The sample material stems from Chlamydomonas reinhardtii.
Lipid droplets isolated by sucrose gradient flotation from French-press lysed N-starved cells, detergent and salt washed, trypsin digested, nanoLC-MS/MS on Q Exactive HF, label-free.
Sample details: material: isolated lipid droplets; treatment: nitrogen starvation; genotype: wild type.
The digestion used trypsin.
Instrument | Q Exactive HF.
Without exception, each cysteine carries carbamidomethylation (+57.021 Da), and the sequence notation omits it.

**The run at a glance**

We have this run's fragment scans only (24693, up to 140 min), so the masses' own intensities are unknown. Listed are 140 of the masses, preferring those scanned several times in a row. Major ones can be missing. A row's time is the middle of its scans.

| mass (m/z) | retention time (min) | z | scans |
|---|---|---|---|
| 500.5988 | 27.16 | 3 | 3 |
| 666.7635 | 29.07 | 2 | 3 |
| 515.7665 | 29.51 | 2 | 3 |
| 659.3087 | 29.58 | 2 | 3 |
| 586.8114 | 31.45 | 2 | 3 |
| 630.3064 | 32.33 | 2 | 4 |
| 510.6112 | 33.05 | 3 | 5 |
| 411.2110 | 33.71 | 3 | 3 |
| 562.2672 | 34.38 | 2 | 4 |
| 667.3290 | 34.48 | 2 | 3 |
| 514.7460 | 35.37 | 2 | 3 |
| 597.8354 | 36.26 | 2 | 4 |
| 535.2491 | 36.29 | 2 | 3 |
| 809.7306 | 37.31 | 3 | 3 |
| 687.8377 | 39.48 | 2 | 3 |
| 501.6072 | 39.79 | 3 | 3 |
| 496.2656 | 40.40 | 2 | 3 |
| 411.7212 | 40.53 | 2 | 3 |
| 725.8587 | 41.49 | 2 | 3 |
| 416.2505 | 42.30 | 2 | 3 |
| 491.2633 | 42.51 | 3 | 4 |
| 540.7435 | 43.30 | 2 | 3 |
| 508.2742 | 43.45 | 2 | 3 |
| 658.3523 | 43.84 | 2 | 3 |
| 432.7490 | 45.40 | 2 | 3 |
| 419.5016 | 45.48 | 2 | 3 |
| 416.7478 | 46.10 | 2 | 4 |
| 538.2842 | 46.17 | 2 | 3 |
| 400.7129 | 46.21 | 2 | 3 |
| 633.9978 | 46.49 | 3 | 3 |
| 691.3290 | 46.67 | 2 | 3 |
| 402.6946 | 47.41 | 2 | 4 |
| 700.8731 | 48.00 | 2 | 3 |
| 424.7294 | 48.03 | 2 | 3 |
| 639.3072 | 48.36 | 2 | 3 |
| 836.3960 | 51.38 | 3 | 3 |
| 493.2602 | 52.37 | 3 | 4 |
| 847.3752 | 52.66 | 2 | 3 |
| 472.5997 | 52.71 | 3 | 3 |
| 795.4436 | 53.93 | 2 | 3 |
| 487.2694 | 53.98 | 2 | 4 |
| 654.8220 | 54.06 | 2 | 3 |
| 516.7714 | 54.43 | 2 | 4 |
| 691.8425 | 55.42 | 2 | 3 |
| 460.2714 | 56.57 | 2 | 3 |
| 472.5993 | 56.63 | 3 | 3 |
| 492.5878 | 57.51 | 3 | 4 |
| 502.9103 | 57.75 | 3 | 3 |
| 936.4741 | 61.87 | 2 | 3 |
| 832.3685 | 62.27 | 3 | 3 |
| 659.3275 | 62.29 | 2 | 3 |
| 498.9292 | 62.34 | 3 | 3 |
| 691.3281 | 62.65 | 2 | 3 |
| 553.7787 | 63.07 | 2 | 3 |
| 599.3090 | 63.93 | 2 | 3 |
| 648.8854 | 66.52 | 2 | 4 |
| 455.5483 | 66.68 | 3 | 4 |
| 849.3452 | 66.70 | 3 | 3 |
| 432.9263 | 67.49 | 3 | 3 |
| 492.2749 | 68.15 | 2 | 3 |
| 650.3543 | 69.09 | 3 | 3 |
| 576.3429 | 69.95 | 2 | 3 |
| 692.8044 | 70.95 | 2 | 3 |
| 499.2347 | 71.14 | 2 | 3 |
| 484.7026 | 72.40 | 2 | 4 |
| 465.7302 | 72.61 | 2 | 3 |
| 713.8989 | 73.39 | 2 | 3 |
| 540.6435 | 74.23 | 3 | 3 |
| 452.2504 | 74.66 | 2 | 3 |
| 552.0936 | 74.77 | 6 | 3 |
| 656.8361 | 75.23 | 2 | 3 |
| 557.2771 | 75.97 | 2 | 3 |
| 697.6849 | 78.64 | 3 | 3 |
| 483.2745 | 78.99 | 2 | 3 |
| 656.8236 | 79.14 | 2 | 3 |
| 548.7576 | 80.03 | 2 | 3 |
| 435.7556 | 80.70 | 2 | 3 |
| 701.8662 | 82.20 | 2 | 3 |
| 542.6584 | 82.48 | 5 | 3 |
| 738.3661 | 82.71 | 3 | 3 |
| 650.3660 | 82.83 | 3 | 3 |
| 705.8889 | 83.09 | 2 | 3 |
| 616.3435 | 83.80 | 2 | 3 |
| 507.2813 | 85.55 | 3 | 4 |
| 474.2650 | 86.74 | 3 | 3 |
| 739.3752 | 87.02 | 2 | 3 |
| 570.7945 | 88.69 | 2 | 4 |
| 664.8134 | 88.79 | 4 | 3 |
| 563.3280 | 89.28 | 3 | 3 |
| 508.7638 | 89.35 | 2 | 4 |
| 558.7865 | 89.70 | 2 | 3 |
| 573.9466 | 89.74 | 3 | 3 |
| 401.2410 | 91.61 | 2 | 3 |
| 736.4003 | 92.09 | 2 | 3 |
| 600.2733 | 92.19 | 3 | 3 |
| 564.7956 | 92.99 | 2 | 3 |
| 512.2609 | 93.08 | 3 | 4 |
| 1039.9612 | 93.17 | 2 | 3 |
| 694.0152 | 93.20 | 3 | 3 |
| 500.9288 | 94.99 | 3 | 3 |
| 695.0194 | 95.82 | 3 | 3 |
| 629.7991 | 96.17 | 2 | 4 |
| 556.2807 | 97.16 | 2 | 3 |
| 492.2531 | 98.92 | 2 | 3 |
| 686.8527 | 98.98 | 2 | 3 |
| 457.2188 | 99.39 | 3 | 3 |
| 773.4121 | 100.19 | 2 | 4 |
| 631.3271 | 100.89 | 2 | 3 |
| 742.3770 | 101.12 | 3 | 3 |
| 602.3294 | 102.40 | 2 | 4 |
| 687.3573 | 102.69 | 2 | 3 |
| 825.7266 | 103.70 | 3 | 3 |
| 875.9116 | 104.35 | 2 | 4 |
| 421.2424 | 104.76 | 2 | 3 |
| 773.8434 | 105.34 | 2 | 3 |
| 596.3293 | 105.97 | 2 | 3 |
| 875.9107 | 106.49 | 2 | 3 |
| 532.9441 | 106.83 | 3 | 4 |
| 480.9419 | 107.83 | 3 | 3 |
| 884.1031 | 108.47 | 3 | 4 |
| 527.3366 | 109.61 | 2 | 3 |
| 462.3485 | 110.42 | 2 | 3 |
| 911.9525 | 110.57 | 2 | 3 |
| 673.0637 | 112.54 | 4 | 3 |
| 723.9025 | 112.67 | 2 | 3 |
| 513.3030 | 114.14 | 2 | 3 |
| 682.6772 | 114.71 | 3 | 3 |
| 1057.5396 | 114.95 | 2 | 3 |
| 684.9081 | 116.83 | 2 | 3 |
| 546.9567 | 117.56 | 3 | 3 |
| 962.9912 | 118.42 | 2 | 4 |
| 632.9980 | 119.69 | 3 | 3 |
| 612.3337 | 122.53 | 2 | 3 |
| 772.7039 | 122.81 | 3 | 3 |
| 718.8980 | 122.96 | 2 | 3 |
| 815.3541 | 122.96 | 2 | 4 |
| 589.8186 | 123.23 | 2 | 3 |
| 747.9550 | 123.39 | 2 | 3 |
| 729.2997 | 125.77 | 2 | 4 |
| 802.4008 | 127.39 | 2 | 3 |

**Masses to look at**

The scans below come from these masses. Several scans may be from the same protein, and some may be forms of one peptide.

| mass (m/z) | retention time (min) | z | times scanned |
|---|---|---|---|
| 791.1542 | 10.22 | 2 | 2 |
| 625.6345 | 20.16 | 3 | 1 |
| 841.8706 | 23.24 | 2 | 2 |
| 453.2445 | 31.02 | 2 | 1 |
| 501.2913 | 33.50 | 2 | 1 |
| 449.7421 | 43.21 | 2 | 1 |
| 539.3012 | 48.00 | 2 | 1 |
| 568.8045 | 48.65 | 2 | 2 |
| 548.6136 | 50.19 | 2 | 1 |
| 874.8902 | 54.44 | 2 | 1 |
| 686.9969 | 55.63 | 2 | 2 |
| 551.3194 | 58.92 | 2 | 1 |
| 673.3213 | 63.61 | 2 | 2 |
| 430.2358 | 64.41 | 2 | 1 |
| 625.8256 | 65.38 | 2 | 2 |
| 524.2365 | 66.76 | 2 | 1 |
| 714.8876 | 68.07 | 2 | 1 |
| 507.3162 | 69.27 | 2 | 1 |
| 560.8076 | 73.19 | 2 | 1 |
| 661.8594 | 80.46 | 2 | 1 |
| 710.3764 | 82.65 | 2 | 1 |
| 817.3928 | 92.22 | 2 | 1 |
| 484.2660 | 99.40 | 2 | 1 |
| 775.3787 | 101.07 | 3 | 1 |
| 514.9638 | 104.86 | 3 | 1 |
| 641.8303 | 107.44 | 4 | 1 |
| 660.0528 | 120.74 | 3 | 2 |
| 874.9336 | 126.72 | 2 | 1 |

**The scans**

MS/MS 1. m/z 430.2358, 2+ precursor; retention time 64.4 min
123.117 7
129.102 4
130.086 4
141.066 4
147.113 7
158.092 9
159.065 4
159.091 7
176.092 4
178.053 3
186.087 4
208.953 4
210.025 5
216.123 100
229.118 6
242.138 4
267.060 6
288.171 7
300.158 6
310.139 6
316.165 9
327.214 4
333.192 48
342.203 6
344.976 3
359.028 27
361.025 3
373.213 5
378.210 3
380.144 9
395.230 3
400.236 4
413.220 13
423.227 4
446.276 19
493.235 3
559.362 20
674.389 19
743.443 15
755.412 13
Ranked matches:
1. NADLIWK [near certain]
Assigned peaks: 333.19 [y_2]; 559.36 [y_4]; 446.28 [y_3]; 674.39 [y_5]; 158.09 [a_2]; 316.17 [y_2-NH3]; 159.09 [Imm-W]; 147.11 [y_1]; 342.20 [int DLI]; 373.21 [y_6^2+]; 186.09 [b_2]; 129.10 [y_1-H2O]; 130.09 [y_1-NH3]

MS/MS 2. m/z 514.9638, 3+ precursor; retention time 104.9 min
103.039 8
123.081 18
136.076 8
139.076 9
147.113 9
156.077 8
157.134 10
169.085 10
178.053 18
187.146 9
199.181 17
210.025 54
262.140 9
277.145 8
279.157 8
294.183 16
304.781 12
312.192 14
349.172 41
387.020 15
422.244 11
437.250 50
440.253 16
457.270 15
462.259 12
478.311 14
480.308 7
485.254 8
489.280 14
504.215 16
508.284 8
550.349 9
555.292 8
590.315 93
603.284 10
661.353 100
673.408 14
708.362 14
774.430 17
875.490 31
Ranked matches:
1. LATTAPLTIAGAISDK [near certain]
Assigned peaks: 661.35 [y_7]; 590.32 [y_6]; 349.17 [y_3]; 875.49 [y_9]; 774.43 [y_8]; 294.18 [int PLT-H2O]; 440.25 [b_5-H2O]; 312.19 [int PLT]; 462.26 [y_4]; 157.13 [a_2]; 262.14 [y_2]; 147.11 [y_1]

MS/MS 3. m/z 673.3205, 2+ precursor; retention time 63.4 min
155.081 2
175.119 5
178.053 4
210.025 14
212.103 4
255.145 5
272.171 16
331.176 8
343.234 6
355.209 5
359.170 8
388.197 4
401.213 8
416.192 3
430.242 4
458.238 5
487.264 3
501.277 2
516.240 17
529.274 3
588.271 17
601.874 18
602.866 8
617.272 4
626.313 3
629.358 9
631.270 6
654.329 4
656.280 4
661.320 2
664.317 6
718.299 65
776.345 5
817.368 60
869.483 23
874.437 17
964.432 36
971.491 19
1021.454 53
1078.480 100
Ranked matches:
1. LGPGGFVSDDEPR [near certain]
Assigned peaks: 1078.48 [y_10]; 718.30 [y_6]; 817.37 [y_7]; 1021.45 [y_9]; 964.43 [y_8]; 516.24 [y_4]; 588.27 [y_11^2+]; 272.17 [y_2]; 359.17 [int PGGF]; 401.21 [y_3]; 664.32 [parent-H2O^2+]; 631.27 [y_5]; 458.24 [int PGGFV]; 255.15 [y_2-NH3]; 175.12 [y_1]; 212.10 [int GPG]; 529.27 [b_6]; 501.28 [a_6]; 155.08 [int GP]

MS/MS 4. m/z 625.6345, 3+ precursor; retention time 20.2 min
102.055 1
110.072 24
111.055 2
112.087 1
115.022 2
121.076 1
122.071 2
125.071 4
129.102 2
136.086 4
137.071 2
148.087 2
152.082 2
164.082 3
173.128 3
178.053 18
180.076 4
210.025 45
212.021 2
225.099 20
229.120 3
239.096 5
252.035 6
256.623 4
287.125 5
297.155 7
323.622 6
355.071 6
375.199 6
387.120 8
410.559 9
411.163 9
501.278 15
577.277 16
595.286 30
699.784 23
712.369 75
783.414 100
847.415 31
Ranked matches:
1. HSLDAAPAQHAM[Oxidation]QPQTR [very likely]
Assigned peaks: 783.41 [y_7-CH4SO]; 712.37 [y_6-CH4SO]; 847.42 [y_7]; 595.29 [b_6]; 110.07 [Imm-H]; 225.10 [b_2]; 577.28 [b_6-H2O]; 501.28 [y_4]; 297.16 [int PAQ]; 112.09 [Imm-R-NH3]

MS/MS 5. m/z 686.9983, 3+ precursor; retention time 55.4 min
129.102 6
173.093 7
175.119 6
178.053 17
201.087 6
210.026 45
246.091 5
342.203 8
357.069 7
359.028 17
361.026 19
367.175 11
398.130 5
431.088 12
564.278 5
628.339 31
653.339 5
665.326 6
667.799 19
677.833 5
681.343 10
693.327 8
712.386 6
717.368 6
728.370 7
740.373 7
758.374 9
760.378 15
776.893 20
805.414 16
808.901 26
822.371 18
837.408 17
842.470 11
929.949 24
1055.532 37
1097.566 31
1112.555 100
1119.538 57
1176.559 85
Ranked matches:
1. AEGGAGPSAGKGPSIEELM[Oxidation]ER [near certain]
Assigned peaks: 1112.56 [y_10-CH4SO]; 1176.56 [y_10]; 1119.54 [y_9]; 1055.53 [y_9-CH4SO]; 808.90 [y_15^2+]; 929.95 [y_19^2+]; 822.37 [y_6]; 837.41 [y_16^2+]; 805.41 [y_16-CH4SO^2+]; 760.38 [y_14^2+]; 681.34 [y_12^2+]; 758.37 [y_6-CH4SO]; 693.33 [y_5]; 173.09 [a_2]; 201.09 [b_2]; 175.12 [y_1]; 564.28 [y_4]

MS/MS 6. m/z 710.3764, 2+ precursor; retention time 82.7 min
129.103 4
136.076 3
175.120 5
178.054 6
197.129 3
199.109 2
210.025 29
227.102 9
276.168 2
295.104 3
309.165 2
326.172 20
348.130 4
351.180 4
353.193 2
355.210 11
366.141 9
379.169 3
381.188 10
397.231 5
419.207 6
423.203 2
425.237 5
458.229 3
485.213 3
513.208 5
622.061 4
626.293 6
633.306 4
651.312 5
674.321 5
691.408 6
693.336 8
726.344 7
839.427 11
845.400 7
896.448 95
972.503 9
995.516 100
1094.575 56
Ranked matches:
1. VPEVVGLTYGETR [near certain]
Assigned peaks: 995.52 [y_9]; 896.45 [y_8]; 1094.58 [y_10]; 326.17 [b_3]; 839.43 [y_7]; 227.10 [int PE]; 726.34 [y_6]; 175.12 [y_1]; 425.24 [b_4]; 136.08 [Imm-Y]; 197.13 [b_2]; 276.17 [y_2]; 199.11 [int PE-CO]

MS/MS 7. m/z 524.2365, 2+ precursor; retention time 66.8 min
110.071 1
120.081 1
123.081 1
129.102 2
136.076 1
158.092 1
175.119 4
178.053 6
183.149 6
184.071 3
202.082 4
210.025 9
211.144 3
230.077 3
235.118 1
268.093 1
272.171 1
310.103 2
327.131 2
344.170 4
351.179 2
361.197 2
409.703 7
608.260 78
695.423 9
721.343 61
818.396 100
Ranked matches:
1. NDPLSCWR [near certain]
Assigned peaks: 818.40 [y_6]; 608.26 [y_4]; 721.34 [y_5]; 409.70 [y_6^2+]; 183.15 [int PL-CO]; 202.08 [a_2]; 175.12 [y_1]; 344.17 [y_2-NH3]; 230.08 [b_2]; 211.14 [int PL]; 327.13 [b_3]; 361.20 [y_2]; 310.10 [b_3-NH3]; 158.09 [y_1-NH3]

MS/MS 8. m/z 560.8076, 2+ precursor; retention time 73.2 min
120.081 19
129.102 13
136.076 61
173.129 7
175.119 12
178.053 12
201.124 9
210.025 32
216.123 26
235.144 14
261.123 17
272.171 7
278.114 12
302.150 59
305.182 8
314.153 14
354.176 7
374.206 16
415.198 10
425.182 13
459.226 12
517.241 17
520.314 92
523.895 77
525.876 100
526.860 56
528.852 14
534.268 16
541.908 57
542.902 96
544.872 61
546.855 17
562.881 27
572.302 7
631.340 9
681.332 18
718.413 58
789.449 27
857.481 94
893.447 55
Ranked matches:
1. LSMAPTPYIK [very likely]
Assigned peaks: 520.31 [y_4]; 136.08 [Imm-Y]; 718.41 [y_6]; 789.45 [y_7]; 374.21 [int PYI]; 314.15 [b_3-H2O]; 129.10 [y_1-H2O]; 459.23 [int PTPY]; 201.12 [b_2]; 173.13 [a_2]

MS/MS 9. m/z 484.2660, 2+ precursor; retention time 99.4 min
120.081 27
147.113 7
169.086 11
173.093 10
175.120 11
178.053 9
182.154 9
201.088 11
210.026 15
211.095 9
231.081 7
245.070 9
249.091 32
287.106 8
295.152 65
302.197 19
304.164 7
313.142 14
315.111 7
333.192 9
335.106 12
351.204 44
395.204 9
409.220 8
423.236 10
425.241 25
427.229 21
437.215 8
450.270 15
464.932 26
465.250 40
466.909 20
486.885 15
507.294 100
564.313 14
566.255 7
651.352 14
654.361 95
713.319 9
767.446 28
Ranked matches:
1. EALFGVGFK [near certain]
Assigned peaks: 507.29 [y_5]; 654.36 [y_6]; 351.20 [y_3]; 767.45 [y_7]; 120.08 [Imm-F]; 450.27 [y_4]; 201.09 [b_2]; 173.09 [a_2]; 333.19 [y_3-H2O]; 147.11 [y_1]; 304.16 [int FGV]

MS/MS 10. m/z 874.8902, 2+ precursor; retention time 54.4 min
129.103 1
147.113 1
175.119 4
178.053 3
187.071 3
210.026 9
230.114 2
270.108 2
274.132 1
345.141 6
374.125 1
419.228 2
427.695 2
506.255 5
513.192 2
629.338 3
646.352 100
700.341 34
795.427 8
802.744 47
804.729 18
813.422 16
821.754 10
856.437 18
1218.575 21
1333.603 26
Ranked matches:
1. DATQDFEEIGHSNSAK [near certain]
Assigned peaks: 700.34 [y_7]; 1333.60 [y_12]; 1218.58 [y_11]; 813.42 [y_8]; 345.14 [int TQD]; 506.26 [y_5]; 187.07 [b_2]; 513.19 [b_5-H2O]; 270.11 [b_3-H2O]; 419.23 [y_4]; 147.11 [y_1]; 129.10 [y_1-H2O]

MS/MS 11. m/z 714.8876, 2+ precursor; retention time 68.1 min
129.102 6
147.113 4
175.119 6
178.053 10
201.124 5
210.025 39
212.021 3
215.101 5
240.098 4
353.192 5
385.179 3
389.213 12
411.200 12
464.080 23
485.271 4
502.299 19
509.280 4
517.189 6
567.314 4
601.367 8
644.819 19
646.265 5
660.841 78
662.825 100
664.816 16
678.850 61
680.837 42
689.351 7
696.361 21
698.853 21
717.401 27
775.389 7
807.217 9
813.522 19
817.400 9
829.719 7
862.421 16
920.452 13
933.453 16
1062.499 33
Ranked matches:
1. VDSENAVLVLNQK [very likely]
Assigned peaks: 502.30 [y_4]; 813.52 [y_7]; 389.21 [y_3]; 601.37 [y_5]; 129.10 [y_1-H2O]; 215.10 [b_2]; 485.27 [y_4-NH3]; 147.11 [y_1]

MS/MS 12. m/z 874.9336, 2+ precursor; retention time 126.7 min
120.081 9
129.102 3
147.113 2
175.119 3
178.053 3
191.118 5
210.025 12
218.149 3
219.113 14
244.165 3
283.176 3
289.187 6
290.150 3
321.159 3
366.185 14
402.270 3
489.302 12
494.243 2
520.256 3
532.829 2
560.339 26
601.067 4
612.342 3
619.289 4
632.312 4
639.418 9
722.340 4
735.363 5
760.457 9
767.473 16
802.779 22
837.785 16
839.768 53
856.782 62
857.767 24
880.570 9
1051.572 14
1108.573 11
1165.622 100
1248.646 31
Ranked matches:
1. FAFAM[Oxidation]GGGSFSIASLAAK [near certain]
Assigned peaks: 1165.62 [y_13]; 560.34 [y_6]; 1051.57 [y_11]; 366.19 [b_3]; 219.11 [b_2]; 489.30 [y_5]; 760.46 [y_8]; 120.08 [Imm-F]; 289.19 [y_3]; 191.12 [a_2]; 218.15 [y_2]; 520.26 [b_5-CH4SO]; 402.27 [y_4]; 129.10 [y_1-H2O]; 290.15 [int AFA]; 147.11 [y_1]

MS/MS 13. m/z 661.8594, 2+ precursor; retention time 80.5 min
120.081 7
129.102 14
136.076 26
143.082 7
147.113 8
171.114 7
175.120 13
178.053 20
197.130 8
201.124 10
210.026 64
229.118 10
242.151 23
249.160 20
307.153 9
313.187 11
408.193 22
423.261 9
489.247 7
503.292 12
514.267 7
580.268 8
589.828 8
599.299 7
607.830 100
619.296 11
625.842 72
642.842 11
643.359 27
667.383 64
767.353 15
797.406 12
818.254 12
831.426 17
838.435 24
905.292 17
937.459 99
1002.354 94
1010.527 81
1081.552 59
Ranked matches:
1. AAVAATGNPFYIK [near certain]
Assigned peaks: 1010.53 [y_9]; 667.38 [y_5]; 136.08 [Imm-Y]; 838.44 [y_7]; 242.15 [b_3]; 408.19 [int PFY]; 129.10 [y_1-H2O]; 313.19 [b_4]; 423.26 [y_3]; 147.11 [y_1]; 143.08 [b_2]; 120.08 [Imm-F]

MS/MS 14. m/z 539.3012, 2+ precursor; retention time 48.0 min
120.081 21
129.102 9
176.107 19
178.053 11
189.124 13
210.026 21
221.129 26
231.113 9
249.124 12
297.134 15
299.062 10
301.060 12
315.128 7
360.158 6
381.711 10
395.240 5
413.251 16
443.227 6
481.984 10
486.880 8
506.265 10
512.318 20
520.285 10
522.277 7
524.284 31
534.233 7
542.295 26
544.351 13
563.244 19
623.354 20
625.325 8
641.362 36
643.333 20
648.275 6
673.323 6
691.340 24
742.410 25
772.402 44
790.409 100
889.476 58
Ranked matches:
1. FTEGQKVVIG [near certain]
Assigned peaks: 790.41 [b_7]; 889.48 [b_8]; 772.40 [b_7-H2O]; 221.13 [a_2]; 691.34 [b_6]; 120.08 [Imm-F]; 563.24 [b_5]; 413.25 [int GQKV]; 189.12 [y_2]; 249.12 [b_2]; 231.11 [b_2-H2O]; 315.13 [int EGQ]; 443.23 [int EGQK]; 360.16 [b_3-H2O]; 673.32 [b_6-H2O]

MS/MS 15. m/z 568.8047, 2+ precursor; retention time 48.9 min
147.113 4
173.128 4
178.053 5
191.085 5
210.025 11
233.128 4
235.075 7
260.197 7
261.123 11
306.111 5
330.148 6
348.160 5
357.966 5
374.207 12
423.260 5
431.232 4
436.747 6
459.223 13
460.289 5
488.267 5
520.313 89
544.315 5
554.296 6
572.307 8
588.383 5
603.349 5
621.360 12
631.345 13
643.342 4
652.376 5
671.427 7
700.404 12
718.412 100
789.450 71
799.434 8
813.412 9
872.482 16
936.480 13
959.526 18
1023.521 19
Against scan 8, this peptide measures about 15.99 Da heavier. Shared peaks include that scan's y_4, y_6 and y_7.
Ranked matches:
1. LSM[Oxidation]APTPYIK [near certain]
Assigned peaks: 718.41 [y_6]; 520.31 [y_4]; 789.45 [y_7]; 1023.52 [y_9]; 872.48 [y_8-CH4SO]; 936.48 [y_8]; 459.22 [int PTPY]; 700.40 [y_6-H2O]; 621.36 [y_5]; 374.21 [int PYI]; 261.12 [int PY]; 813.41 [b_8-CH4SO]; 572.31 [int PTPYI]; 235.08 [int SM[Oxidation]]; 260.20 [y_2]; 330.15 [b_3-H2O]; 306.11 [int SM[Oxidation]A]; 423.26 [y_3]; 348.16 [b_3]; 603.35 [y_5-H2O]; 147.11 [y_1]; 233.13 [int PY-CO]; 173.13 [a_2]

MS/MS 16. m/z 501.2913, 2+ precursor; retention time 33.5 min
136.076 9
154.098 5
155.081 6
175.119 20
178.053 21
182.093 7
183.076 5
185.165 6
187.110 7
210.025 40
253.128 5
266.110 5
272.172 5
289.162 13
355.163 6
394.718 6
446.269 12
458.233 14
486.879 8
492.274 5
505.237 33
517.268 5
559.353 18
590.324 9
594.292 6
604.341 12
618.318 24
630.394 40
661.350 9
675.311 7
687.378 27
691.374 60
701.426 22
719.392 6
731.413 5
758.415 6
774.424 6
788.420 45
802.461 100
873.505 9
Ranked matches:
1. QATAALTVAR [near certain]
Assigned peaks: 802.46 [y_8]; 630.39 [y_6]; 701.43 [y_7]; 175.12 [y_1]; 559.35 [y_5]; 446.27 [y_4]; 873.51 [y_9]; 182.09 [b_2-H2O]; 355.16 [b_4-NH3]; 183.08 [b_2-NH3]; 492.27 [parent-H2O^2+]

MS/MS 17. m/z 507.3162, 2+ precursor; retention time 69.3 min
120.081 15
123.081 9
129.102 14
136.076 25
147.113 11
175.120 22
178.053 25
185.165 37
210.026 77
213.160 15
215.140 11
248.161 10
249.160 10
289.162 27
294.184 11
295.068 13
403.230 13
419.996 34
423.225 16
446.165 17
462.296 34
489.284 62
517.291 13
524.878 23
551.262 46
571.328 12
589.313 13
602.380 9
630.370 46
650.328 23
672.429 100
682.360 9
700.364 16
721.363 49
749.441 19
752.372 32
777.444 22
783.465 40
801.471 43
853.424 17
Ranked matches:
1. VIEPITLTK [near certain]
Assigned peaks: 672.43 [y_6]; 801.47 [y_7]; 783.47 [y_7-H2O]; 185.17 [a_2]; 462.30 [y_4]; 213.16 [b_2]; 129.10 [y_1-H2O]; 147.11 [y_1]; 248.16 [y_2]

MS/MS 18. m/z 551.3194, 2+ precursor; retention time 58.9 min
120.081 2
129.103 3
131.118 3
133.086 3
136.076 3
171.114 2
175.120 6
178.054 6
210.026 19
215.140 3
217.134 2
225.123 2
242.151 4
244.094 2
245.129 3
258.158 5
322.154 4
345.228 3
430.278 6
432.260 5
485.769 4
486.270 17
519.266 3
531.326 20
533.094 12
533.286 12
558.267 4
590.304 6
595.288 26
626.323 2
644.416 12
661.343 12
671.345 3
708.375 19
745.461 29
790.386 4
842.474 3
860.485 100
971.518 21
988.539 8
Ranked matches:
1. LQDTLTGVVR [near certain]
Assigned peaks: 860.49 [y_8]; 745.46 [y_7]; 971.52 [y_9-NH3]; 531.33 [y_5]; 486.27 [y_9-NH3^2+]; 644.42 [y_6]; 988.54 [y_9]; 175.12 [y_1]; 430.28 [y_4]; 242.15 [b_2]; 485.77 [y_9-H2O^2+]; 215.14 [int TL]; 842.47 [y_8-H2O]; 225.12 [b_2-NH3]; 244.09 [int QD]

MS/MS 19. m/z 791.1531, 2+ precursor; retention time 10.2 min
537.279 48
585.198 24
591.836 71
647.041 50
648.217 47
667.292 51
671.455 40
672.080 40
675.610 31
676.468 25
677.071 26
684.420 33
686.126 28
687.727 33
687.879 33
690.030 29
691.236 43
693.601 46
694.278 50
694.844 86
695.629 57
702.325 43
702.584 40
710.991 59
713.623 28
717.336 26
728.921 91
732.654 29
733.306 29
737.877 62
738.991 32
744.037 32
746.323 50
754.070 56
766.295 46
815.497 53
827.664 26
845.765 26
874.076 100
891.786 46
Ranked matches: no confident match

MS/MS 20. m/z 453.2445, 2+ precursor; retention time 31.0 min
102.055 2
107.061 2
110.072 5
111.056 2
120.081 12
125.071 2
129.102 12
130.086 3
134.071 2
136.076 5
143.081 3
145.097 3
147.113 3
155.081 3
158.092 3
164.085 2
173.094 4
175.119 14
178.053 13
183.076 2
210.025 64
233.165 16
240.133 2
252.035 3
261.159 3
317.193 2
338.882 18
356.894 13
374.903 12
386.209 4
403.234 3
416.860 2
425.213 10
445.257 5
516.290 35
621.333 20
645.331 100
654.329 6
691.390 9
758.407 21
Ranked matches:
1. FLEAQAAR [near certain]
Assigned peaks: 645.33 [y_6]; 516.29 [y_5]; 758.41 [y_7]; 233.17 [a_2]; 175.12 [y_1]; 120.08 [Imm-F]; 445.26 [y_4]; 158.09 [y_1-NH3]; 261.16 [b_2]; 143.08 [int AA]; 102.06 [Imm-E]; 317.19 [y_3]

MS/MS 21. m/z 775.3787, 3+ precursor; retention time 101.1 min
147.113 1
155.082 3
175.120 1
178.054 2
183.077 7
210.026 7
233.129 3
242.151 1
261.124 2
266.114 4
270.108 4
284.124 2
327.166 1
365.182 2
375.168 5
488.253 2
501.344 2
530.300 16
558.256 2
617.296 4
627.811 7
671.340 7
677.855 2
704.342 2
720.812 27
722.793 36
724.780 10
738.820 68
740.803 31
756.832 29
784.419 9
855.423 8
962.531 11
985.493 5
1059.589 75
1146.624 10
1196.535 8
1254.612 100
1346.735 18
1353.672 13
Ranked matches:
1. EGPAPYNLEVPEYRFTEGQK [very likely]
Assigned peaks: 1254.61 [y_10]; 1353.67 [y_11]; 855.42 [y_14^2+]; 627.81 [y_10^2+]; 985.49 [y_16^2+]; 375.17 [int PYN]; 266.11 [b_3-H2O]; 617.30 [int PYNLE]; 284.12 [b_3]; 488.25 [int PYNL]; 147.11 [y_1]

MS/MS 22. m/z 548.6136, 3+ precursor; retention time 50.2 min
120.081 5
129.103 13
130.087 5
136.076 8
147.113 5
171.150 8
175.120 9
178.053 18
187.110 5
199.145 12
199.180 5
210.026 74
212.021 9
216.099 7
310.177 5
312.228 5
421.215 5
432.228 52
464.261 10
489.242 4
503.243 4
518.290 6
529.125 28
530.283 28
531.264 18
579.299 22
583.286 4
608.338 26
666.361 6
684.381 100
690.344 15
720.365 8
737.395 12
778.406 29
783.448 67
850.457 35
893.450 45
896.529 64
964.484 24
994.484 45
Ranked matches: unidentified

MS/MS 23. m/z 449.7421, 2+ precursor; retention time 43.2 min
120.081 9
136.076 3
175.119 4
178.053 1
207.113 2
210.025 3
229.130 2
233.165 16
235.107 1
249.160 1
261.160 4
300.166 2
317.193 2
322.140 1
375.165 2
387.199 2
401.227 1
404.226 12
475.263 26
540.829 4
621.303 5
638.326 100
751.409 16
Ranked matches:
1. FLYASAAR [near certain]
Assigned peaks: 638.33 [y_6]; 475.26 [y_5]; 751.41 [y_7]; 233.17 [a_2]; 404.23 [y_4]; 120.08 [Imm-F]; 621.30 [y_6-NH3]; 261.16 [b_2]; 175.12 [y_1]; 136.08 [Imm-Y]; 387.20 [y_4-NH3]; 229.13 [y_2-NH3]; 300.17 [y_3-NH3]; 207.11 [int YA-CO]; 317.19 [y_3]; 322.14 [int YAS]; 235.11 [int YA]

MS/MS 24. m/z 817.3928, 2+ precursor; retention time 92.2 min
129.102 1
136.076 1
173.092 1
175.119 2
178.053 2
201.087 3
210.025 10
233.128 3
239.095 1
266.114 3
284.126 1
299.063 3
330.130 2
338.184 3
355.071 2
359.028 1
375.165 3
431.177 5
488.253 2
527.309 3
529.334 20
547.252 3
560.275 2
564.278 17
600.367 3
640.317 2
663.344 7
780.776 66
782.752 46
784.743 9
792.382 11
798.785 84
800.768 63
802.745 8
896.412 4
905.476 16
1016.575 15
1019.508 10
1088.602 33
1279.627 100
Against scan 21, the neutral mass is about 690.34 Da lighter. The peaks in common include that scan's b_3. Moved by the same mass, divided by the ion's charge: that scan's y_10 to 564.28 (y_4 here), y_11 to 663.34 (y_5 here), y_16^2+ to 640.32 (y_10^2+ here).
Ranked matches:
1. EGPAPYNLEVPEYR [near certain]
Assigned peaks: 1279.63 [y_10]; 564.28 [y_4]; 905.48 [y_7]; 792.38 [y_6]; 1019.51 [y_8]; 663.34 [y_5]; 266.11 [b_3-H2O]; 338.18 [y_2]; 375.17 [int PYN]; 547.25 [y_4-NH3]; 640.32 [y_10^2+]; 488.25 [int PYNL]; 175.12 [y_1]; 136.08 [Imm-Y]; 284.13 [b_3]

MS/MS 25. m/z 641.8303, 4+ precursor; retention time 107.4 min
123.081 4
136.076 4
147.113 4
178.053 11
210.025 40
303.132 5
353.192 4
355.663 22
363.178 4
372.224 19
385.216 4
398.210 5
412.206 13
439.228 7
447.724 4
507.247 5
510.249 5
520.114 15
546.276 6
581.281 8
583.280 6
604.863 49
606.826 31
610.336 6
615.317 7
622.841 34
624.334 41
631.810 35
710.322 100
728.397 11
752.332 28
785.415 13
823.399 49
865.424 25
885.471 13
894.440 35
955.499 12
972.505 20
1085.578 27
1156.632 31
Ranked matches:
1. HRTDAEIAQSAEVALSELRDPQK [near certain]
Assigned peaks: 710.32 [b_6]; 823.40 [b_7]; 894.44 [b_8]; 1156.63 [y_10]; 1085.58 [y_9]; 355.66 [b_6^2+]; 972.51 [y_8]; 372.22 [y_3]; 885.47 [y_7]; 412.21 [b_7^2+]; 955.50 [y_8-NH3]; 728.40 [y_13^2+]; 581.28 [b_5]; 546.28 [b_10-H2O^2+]; 510.25 [b_4]; 385.22 [int LRD]; 447.72 [b_8^2+]; 147.11 [y_1]

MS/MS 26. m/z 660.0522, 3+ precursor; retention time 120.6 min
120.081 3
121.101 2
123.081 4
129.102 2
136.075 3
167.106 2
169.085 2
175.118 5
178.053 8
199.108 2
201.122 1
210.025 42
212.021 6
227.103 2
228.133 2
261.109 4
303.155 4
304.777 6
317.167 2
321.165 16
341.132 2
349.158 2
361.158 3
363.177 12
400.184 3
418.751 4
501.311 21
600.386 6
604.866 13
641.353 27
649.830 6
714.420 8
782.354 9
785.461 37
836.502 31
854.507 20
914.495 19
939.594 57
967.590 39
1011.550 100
Ranked matches:
1. RPLSLSLSLPEANVGAVVR [very likely]
Assigned peaks: 1011.55 [y_10]; 939.59 [a_9]; 967.59 [b_9]; 785.46 [y_8]; 836.50 [b_8-H2O]; 501.31 [y_5]; 854.51 [b_8]; 914.50 [y_9]; 714.42 [y_7]; 600.39 [y_6]; 175.12 [y_1]; 418.75 [b_8-H2O^2+]; 227.10 [int PE]; 199.11 [int PE-CO]; 228.13 [int VGA]; 201.12 [int LS]

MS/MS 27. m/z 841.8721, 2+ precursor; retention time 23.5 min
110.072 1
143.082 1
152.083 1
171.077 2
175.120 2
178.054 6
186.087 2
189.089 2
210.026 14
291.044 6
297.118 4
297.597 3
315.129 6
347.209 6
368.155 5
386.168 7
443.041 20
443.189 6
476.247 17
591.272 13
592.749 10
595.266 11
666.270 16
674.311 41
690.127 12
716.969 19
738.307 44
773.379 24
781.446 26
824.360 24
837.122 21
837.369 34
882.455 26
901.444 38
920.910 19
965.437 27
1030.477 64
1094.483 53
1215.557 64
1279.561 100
Ranked matches:
1. STSGAGQEQVM[Oxidation]DEATR [very likely]
Assigned peaks: 1279.56 [y_11]; 1030.48 [y_9-CH4SO]; 1215.56 [y_11-CH4SO]; 1094.48 [y_9]; 738.31 [y_6]; 674.31 [y_6-CH4SO]; 901.44 [y_8-CH4SO]; 837.37 [y_7]; 965.44 [y_8]; 773.38 [y_7-CH4SO]; 476.25 [y_4]; 591.27 [y_5]; 386.17 [b_5-H2O]; 443.19 [b_6-H2O]; 315.13 [b_4-H2O]; 347.21 [y_3]; 175.12 [y_1]; 171.08 [b_2-H2O]; 189.09 [b_2]; 186.09 [int GQ]

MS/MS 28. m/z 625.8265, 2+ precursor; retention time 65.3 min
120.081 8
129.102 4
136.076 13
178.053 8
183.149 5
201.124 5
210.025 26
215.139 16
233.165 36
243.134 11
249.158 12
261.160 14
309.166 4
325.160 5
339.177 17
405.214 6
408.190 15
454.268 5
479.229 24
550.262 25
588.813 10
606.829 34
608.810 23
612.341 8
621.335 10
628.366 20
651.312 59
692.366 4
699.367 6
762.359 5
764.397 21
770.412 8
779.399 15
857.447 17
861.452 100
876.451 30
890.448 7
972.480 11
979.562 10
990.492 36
Ranked matches:
1. FIEPITAACTK [near certain]
Assigned peaks: 861.45 [y_8]; 651.31 [y_6]; 990.49 [y_9]; 233.17 [a_2]; 550.26 [y_5]; 479.23 [y_4]; 764.40 [y_7]; 215.14 [int IT]; 408.19 [y_3]; 261.16 [b_2]; 243.13 [int IE]; 972.48 [y_9-H2O]; 120.08 [Imm-F]; 454.27 [int PITAA]; 129.10 [y_1-H2O]

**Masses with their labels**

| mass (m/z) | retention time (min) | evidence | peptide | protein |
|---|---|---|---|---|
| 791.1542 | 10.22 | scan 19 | unlabelled | - |
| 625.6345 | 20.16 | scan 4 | HSLDAAPAQHAM[Oxidation]QPQTR | Uncharacterized protein (A0A2K3D682) |
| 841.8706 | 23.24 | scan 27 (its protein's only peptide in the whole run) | STSGAGQEQVM[Oxidation]DEATR | Transmembrane protein 208 (A0A2K3E232) (rests on one peptide) |
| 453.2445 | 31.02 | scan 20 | FLEAQAAR | Uncharacterized protein (A0A2K3D682) |
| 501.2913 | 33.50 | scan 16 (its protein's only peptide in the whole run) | QATAALTVAR | VWFA domain-containing protein (A0A2K3D393) (rests on one peptide) |
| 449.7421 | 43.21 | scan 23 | FLYASAAR | risp |
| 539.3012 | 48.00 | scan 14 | FTEGQKVVIG | risp |
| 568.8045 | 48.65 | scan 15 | LSM[Oxidation]APTPYIK | risp |
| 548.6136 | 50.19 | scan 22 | unlabelled | - |
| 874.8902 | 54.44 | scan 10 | DATQDFEEIGHSNSAK | Uncharacterized protein (A8J8L3) |
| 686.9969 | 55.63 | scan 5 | AEGGAGPSAGKGPSIEELM[Oxidation]ER | J domain-containing protein (A0A2K3DMQ4) |
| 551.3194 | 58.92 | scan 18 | LQDTLTGVVR | Band 7 domain-containing protein (A0A2K3E1N9) |
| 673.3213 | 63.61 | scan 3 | LGPGGFVSDDEPR | Uncharacterized protein (A0A2K3D682) |
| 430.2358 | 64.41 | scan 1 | NADLIWK | Chitin-binding type-2 domain-containing protein (A0A2K3DGN6) |
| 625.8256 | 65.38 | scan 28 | FIEPITAACTK | Chitin-binding type-2 domain-containing protein (A0A2K3DGN6) |
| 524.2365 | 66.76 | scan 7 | NDPLSCWR | Chitin-binding type-2 domain-containing protein (A0A2K3DGN6) |
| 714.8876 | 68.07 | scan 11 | VDSENAVLVLNQK | Band 7 domain-containing protein (A0A2K3E1N9) |
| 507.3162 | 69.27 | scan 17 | VIEPITLTK | Band 7 domain-containing protein (A0A2K3E1N9) |
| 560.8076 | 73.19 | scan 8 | LSMAPTPYIK | risp |
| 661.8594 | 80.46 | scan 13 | AAVAATGNPFYIK | Chitin-binding type-2 domain-containing protein (A0A2K3DGN6) |
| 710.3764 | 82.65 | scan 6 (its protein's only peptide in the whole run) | VPEVVGLTYGETR | CASTOR/POLLUX/SYM8 ion channel conserved domain-containing protein (A0A2K3CXK4) (rests on one peptide) |
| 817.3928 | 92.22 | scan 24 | EGPAPYNLEVPEYR | risp |
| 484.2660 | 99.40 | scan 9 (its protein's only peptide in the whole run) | EALFGVGFK | Uncharacterized protein (A0A2K3DCW7) (rests on one peptide) |
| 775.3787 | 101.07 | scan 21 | EGPAPYNLEVPEYRFTEGQK | risp |
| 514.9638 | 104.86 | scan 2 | LATTAPLTIAGAISDK | Chitin-binding type-2 domain-containing protein (A0A2K3DGN6) |
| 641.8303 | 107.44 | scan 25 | HRTDAEIAQSAEVALSELRDPQK | risp |
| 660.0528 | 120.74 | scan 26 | RPLSLSLSLPEANVGAVVR | Chitin-binding type-2 domain-containing protein (A0A2K3DGN6) |
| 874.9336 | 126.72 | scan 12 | FAFAM[Oxidation]GGGSFSIASLAAK | Chitin-binding type-2 domain-containing protein (A0A2K3DGN6) |

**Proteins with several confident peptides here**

- Scans 1, 2, 7, 12, 13, 26 and 28: 7 peptides of Chitin-binding type-2 domain-containing protein (CHLRE_08g363100v5, A0A2K3DGN6). These scans cover residues 162-177, 214-231, 410-428, 813-825, 1054-1064, 1220-1227 and 1263-1269 of its 1838 residues.
- Scans 3, 4 and 20: 3 peptides of Uncharacterized protein (CHLRE_12g550450v5, A0A2K3D682). These scans cover residues 22-34, 56-63 and 379-395 of its 606 residues.
- Scans 8, 14, 15, 21, 23, 24 and 25: 6 peptides of Cytochrome b-c1 complex subunit Rieske, mitochondrial (risp, Q8HEB4). These scans cover residues 74-83, 111-118, 166-188 and 239-262 of its 262 residues.
- Scans 11, 17 and 18: 3 peptides of Band 7 domain-containing protein (CHLRE_02g095080v5, A0A2K3E1N9). These scans cover residues 162-170, 219-228 and 299-311 of its 646 residues.